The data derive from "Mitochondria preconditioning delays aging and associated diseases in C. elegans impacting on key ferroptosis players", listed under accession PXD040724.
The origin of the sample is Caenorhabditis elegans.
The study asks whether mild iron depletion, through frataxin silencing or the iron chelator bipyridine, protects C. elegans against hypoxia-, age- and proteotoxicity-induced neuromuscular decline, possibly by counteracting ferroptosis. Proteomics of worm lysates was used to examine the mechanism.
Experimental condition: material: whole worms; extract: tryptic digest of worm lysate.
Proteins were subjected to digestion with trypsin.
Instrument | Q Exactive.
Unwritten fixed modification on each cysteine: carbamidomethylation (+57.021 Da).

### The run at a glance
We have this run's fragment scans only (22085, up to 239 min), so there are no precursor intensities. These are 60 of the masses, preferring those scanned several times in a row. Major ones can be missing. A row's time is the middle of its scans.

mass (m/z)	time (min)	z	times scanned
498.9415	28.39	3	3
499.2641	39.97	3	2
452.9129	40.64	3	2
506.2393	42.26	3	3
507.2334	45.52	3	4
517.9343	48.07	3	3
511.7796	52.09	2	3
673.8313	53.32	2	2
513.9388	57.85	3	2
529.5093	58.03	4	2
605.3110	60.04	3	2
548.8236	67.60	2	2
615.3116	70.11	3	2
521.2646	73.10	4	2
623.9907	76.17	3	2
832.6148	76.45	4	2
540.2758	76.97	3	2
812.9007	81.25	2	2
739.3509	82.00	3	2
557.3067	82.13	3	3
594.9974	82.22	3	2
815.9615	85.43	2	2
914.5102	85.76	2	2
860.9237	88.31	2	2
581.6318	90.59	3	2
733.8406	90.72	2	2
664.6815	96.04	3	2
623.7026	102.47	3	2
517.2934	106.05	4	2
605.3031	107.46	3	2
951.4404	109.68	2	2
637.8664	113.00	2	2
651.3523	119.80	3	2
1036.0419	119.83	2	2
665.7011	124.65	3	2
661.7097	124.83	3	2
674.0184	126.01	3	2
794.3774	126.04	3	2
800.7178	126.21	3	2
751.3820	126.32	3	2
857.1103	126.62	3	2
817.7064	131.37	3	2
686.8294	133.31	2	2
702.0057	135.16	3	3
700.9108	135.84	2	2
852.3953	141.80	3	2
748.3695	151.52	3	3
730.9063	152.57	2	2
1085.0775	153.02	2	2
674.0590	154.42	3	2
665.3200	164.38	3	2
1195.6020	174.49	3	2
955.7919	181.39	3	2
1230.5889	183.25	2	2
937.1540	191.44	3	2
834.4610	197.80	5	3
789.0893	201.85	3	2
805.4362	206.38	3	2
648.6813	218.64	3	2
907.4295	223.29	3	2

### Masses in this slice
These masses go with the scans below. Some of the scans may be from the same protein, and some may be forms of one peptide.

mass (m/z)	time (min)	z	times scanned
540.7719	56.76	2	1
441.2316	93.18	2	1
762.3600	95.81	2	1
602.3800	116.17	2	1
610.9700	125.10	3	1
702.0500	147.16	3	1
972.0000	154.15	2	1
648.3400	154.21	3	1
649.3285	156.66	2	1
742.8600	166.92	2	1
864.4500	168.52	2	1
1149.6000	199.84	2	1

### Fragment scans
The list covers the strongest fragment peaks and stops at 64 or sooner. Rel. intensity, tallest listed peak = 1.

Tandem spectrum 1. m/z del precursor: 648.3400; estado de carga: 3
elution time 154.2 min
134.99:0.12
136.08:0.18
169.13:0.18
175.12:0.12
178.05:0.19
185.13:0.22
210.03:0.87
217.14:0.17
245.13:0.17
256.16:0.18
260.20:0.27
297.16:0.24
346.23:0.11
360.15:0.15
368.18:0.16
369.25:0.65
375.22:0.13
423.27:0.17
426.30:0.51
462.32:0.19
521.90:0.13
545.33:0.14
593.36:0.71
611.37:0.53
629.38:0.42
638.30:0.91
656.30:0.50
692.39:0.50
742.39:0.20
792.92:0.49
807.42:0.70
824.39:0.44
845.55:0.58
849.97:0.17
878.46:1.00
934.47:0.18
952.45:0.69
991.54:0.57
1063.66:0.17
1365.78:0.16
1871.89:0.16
Fragment assignments:
| m/z | ion |
|---|---|
| 185.13 | internal LA |
| 260.20 | y2 |
| 297.16 | internal PAQ |
| 375.22 | y3 |
| 545.33 | y5 |
| 638.30 | b6-H2O |
| 656.30 | b6 |
| 692.39 | y6 |
| 807.42 | y7 |
| 824.39 | b8 |
| 878.46 | y8 |
| 952.45 | b9 |
| 991.54 | y9 |
ID: TPCPLSPAQLADFGLDIK
Certainty: 99%
From: MIF4G domain-containing protein (ifg-1, A0A486WX07)

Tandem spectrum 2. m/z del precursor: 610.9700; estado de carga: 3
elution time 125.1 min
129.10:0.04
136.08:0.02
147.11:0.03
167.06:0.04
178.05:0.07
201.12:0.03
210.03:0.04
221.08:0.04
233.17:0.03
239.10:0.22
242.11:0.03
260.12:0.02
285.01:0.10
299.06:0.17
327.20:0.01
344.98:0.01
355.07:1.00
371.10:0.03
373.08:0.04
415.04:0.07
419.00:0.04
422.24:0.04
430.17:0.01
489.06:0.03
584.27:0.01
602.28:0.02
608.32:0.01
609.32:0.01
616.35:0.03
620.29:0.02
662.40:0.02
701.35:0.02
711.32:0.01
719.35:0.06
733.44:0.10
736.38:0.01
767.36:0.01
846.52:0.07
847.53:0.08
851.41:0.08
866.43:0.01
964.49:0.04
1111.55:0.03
Fragment assignments:
| m/z | ion |
|---|---|
| 129.10 | y1-H2O |
| 147.11 | y1 |
| 260.12 | b5++ |
| 422.24 | y3 |
| 602.28 | b6-H2O |
| 608.32 | y4 |
| 609.32 | y4 isotope |
| 620.29 | b6 |
| 701.35 | b7-H2O |
| 719.35 | b7 |
| 736.38 | y5 |
| 851.41 | y6 |
| 866.43 | b8 |
| 964.49 | y7 |
| 1111.55 | y8 |
ID: SKDSTTVFLDQWFQK with an M+1 precursor
Certainty: 90%
From: MIF4G domain-containing protein (ifg-1, A0A486WX07)

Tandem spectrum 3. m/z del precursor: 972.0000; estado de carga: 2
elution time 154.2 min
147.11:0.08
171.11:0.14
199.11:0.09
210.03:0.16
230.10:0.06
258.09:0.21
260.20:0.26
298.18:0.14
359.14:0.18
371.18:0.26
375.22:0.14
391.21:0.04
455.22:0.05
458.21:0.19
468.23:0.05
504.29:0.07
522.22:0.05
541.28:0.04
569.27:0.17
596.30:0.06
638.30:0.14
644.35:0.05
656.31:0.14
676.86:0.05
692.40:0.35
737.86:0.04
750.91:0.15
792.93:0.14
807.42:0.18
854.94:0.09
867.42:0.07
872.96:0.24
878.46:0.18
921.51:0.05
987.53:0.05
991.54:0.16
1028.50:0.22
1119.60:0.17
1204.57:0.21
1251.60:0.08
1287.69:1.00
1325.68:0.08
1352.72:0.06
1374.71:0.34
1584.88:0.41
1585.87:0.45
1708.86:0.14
The same neutral mass as scan 1, in a different charge state and at about the same time. The peaks in common include that scan's b6, y2, y3, y6, y7, y8 and y9.
Fragment assignments:
| m/z | ion |
|---|---|
| 147.11 | y1 |
| 171.11 | a2 |
| 199.11 | b2 |
| 230.10 | internal PC-CO |
| 258.09 | internal PC |
| 260.20 | y2 |
| 298.18 | internal PLS |
| 359.14 | b3 |
| 371.18 | internal CPL |
| 375.22 | y3 |
| 458.21 | internal CPLS |
| 468.23 | internal PCPL |
| 541.28 | a5 |
| 569.27 | b5 |
| 596.30 | internal PAQLAD |
| 638.30 | b6-H2O |
| 644.35 | y12++ |
| 656.31 | b6 |
| 692.40 | y6 |
| 792.93 | y15++ |
| 807.42 | y7 |
| 872.96 | y16++ |
| 878.46 | y8 |
| 991.54 | y9 |
| 1119.60 | y10 |
| 1251.60 | b12 |
| 1287.69 | y12 |
| 1374.71 | y13 |
| 1584.88 | y15 |
| 1585.87 | y15 isotope |
ID: TPCPLSPAQLADFGLDIK
Certainty: 99%
From: MIF4G domain-containing protein (ifg-1, A0A486WX07)

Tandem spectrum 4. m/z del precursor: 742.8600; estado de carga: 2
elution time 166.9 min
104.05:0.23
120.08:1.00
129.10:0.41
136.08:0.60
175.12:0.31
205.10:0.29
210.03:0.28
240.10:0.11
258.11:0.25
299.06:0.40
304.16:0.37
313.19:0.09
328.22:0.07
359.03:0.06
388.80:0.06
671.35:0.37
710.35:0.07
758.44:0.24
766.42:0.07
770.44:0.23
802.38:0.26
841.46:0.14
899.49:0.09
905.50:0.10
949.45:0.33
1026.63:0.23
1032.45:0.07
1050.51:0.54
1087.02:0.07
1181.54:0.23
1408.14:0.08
Fragment assignments:
| m/z | ion |
|---|---|
| 104.05 | imm M |
| 120.08 | imm F |
| 136.08 | imm Y |
| 175.12 | y1 |
| 205.10 | b2 |
| 304.16 | b3 |
| 671.35 | y5 |
| 802.38 | y6 |
| 949.45 | y7 |
| 1050.51 | y8 |
| 1181.54 | y9 |
ID: FGVMTFMGYLYR
Certainty: 99%
From: MIF4G domain-containing protein (ifg-1, A0A486WX07)

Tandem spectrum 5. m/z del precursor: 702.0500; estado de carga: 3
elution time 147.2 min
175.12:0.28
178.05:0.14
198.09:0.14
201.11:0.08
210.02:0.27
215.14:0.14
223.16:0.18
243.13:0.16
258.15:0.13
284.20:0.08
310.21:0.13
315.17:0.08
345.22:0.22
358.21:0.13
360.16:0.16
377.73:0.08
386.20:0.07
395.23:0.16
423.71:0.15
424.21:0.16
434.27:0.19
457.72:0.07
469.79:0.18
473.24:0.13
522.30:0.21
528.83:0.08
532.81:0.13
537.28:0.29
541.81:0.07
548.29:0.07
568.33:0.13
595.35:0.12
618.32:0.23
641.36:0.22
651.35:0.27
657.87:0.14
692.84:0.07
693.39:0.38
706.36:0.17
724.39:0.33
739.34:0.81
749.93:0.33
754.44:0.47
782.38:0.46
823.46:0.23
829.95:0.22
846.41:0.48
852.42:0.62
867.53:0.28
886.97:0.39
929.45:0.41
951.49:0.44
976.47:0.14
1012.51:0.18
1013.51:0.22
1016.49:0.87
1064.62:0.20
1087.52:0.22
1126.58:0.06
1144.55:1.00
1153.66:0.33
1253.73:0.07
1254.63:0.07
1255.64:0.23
Fragment assignments:
| m/z | ion |
|---|---|
| 175.12 | y1 |
| 258.15 | internal SAV |
| 284.20 | internal AVI |
| 377.73 | b6++ |
| 434.27 | b7++ |
| 469.79 | b8++ |
| 532.81 | b10-H2O++ |
| 537.28 | y5 |
| 541.81 | b10++ |
| 568.33 | b11-H2O++ |
| 641.36 | b5 |
| 739.34 | y7 |
| 754.44 | b6 |
| 852.42 | y8 |
| 867.53 | b7 |
| 951.49 | y9 |
| 1064.62 | b10-H2O |
| 1153.66 | b11 |
ID: RIEELILAGSAVISDGTFGR
Certainty: 99%
From: MIF4G domain-containing protein (ifg-1, A0A486WX07)
Probably co-isolated: DAENLVRDVIEPMASDGLR [z=3] - y3 345.22, y6 618.32, y8 846.41, b9 1012.51, b11 1254.63

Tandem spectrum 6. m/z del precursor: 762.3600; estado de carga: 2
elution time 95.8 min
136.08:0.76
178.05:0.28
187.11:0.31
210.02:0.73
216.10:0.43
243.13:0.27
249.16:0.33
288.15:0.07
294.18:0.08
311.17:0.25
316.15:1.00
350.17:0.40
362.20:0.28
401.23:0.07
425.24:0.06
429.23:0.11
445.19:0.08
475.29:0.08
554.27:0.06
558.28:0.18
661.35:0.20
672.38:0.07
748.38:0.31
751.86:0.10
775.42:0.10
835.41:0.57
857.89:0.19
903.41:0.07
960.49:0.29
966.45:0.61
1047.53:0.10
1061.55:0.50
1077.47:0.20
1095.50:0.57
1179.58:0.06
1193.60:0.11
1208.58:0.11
Fragment assignments:
| m/z | ion |
|---|---|
| 216.10 | internal SQ |
| 243.13 | internal LE |
| 288.15 | a3 |
| 316.15 | b3 |
| 362.20 | y3 |
| 429.23 | b4 |
| 475.29 | y4 |
| 558.28 | b5 |
| 661.35 | y6 |
| 748.38 | y7 |
| 835.41 | y8 |
| 966.45 | y9 |
| 1095.50 | y10 |
| 1208.58 | y11 |
ID: SDLLEMSSGELSQK
Certainty: 90%
From: MIF4G domain-containing protein (ifg-1, A0A486WX07)

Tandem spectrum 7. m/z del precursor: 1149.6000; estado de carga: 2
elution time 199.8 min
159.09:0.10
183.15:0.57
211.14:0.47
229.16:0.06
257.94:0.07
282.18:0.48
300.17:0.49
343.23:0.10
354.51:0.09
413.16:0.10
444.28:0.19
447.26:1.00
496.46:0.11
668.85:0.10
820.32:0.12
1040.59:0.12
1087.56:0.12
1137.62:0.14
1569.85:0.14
Fragment assignments:
| m/z | ion |
|---|---|
| 159.09 | imm W |
| 300.17 | b2 |
| 343.23 | y3 |
| 444.28 | y4 |
| 447.26 | internal VFTV |
| 1137.62 | y10 |
| 1569.85 | y14 |
ID: IWISN[Deamidated]GGFADVFTVFAQTPVK
Certainty: 50%
Runners-up: IWISNGGFADVFTVFAQTPVK with an M+1 precursor (confidence 40%)
The 1 Da shift has two readings: isotope or deamidation.
From: Very long-chain specific acyl-CoA dehydrogenase, mitochondrial (acdh-12, Q19057)

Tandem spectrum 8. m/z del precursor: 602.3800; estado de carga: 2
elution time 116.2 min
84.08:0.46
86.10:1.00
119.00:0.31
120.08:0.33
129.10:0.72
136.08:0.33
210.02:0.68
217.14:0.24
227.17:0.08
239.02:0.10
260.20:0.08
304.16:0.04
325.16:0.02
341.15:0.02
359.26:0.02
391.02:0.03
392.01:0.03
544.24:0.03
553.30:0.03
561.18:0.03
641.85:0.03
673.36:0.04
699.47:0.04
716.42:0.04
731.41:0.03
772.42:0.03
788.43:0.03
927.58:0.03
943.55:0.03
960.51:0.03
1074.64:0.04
Fragment assignments:
| m/z | ion |
|---|---|
| 84.08 | imm K-NH3 |
| 86.10 | imm L/I |
| 120.08 | imm F |
| 129.10 | y1-H2O |
| 260.20 | y2 |
| 359.26 | y3 |
| 699.47 | y6 |
| 716.42 | b6 |
| 927.58 | y8 |
| 943.55 | b8 |
| 1074.64 | y9 |
ID: KFDLLVQVLK with an M+1 precursor
Certainty: 90%
From: MIF4G domain-containing protein (ifg-1, A0A486WX07)

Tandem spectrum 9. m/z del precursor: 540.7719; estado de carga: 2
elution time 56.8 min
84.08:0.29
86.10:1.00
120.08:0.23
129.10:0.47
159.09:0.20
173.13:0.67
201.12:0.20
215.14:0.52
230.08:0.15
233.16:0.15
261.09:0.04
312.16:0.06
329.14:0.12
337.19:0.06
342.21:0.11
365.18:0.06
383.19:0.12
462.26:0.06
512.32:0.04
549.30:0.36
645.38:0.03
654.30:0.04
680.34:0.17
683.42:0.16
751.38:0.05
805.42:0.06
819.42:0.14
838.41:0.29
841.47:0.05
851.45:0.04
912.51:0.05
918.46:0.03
Fragment assignments:
| m/z | ion |
|---|---|
| 86.10 | imm L/I |
| 173.13 | internal IS-CO |
| 201.12 | internal IS |
| 215.14 | a2 |
| 312.16 | b3-H2O |
| 383.19 | b4-H2O |
| 462.26 | y4 |
| 549.30 | y5 |
| 680.34 | y6 |
| 751.38 | y7 |
| 838.41 | y8 |
ID: EISAMSISSR
Certainty: 99%
From: MIF4G domain-containing protein (ifg-1, A0A486WX07)

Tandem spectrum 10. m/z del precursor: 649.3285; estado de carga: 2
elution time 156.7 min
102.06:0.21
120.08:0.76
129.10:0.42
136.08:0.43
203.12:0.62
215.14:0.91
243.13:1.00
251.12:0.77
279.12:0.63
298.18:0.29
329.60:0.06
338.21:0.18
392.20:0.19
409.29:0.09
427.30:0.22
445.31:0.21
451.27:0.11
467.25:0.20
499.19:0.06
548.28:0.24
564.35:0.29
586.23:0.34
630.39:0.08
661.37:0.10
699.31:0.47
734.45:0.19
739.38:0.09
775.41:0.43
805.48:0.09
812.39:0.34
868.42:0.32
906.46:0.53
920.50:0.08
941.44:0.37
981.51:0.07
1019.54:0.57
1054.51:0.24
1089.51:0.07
Fragment assignments:
| m/z | ion |
|---|---|
| 102.06 | imm E |
| 120.08 | imm F |
| 251.12 | a2 |
| 279.12 | b2 |
| 392.20 | b3 |
| 548.28 | y4 |
| 661.37 | y5 |
| 775.41 | y6 |
| 906.46 | y7 |
| 1019.54 | y8 |
ID: FMIMNLMELR
Certainty: 99%
From: MIF4G domain-containing protein (ifg-1, A0A486WX07)

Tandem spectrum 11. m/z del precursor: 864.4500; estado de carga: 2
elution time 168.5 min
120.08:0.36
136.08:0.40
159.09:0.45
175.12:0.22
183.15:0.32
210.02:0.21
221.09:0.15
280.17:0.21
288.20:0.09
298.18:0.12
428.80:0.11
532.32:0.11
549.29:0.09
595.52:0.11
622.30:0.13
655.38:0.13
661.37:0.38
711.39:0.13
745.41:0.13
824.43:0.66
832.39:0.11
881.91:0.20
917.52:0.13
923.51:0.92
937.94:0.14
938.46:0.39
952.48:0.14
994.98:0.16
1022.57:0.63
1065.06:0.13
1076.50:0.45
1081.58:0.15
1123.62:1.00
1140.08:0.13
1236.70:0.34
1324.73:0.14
Fragment assignments:
| m/z | ion |
|---|---|
| 136.08 | imm Y |
| 175.12 | y1 |
| 221.09 | b2 |
| 280.17 | internal PSL-H2O |
| 288.20 | y2 |
| 298.18 | internal PSL |
| 532.32 | y4 |
| 661.37 | y5 |
| 745.41 | y13-H2O++ |
| 824.43 | y6 |
| 923.51 | y7 |
| 1022.57 | y8 |
| 1123.62 | y9 |
| 1236.70 | y10 |
ID: YGSPSLTVVYEMIIR
Certainty: 90%
From: MIF4G domain-containing protein (ifg-1, A0A486WX07)

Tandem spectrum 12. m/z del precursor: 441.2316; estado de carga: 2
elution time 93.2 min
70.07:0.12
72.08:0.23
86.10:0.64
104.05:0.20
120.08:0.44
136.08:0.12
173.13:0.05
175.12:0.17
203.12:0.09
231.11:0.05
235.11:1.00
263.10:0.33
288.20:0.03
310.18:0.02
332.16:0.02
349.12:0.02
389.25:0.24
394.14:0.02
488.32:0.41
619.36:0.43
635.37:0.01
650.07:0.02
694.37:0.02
Fragment assignments:
| m/z | ion |
|---|---|
| 72.08 | imm V |
| 86.10 | imm L/I |
| 104.05 | imm M |
| 120.08 | imm F |
| 175.12 | y1 |
| 235.11 | a2 |
| 263.10 | b2 |
| 288.20 | y2 |
| 310.18 | y5++ |
| 332.16 | internal MVT |
| 389.25 | y3 |
| 394.14 | b3 |
| 488.32 | y4 |
| 619.36 | y5 |
ID: DFMVTIR
Certainty: 99%
From: MIF4G domain-containing protein (ifg-1, A0A486WX07)

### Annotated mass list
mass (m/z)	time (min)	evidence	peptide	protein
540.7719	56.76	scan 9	EISAMSISSR	ifg-1
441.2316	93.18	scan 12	DFMVTIR	ifg-1
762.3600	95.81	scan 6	SDLLEMSSGELSQK	ifg-1
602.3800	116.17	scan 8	KFDLLVQVLK with an M+1 precursor	ifg-1
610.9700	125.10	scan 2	SKDSTTVFLDQWFQK with an M+1 precursor	ifg-1
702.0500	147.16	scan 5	RIEELILAGSAVISDGTFGR	ifg-1
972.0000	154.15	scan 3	TPCPLSPAQLADFGLDIK	ifg-1
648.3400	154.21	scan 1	TPCPLSPAQLADFGLDIK	ifg-1
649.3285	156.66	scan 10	FMIMNLMELR	ifg-1
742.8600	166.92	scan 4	FGVMTFMGYLYR	ifg-1
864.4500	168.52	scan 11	YGSPSLTVVYEMIIR	ifg-1
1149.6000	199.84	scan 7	IWISN[Deamidated]GGFADVFTVFAQTPVK (uncertain)	acdh-12

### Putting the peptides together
- Scans 1, 2, 3, 4, 5, 6, 8, 9, 10, 11 and 12: 10 peptides of MIF4G domain-containing protein (ifg-1, A0A486WX07). These scans cover residues 373-399, 408-425, 649-660, 712-726, 740-749, 913-922, 955-968, 983-997 and 1096-1105 of its 1160 residues.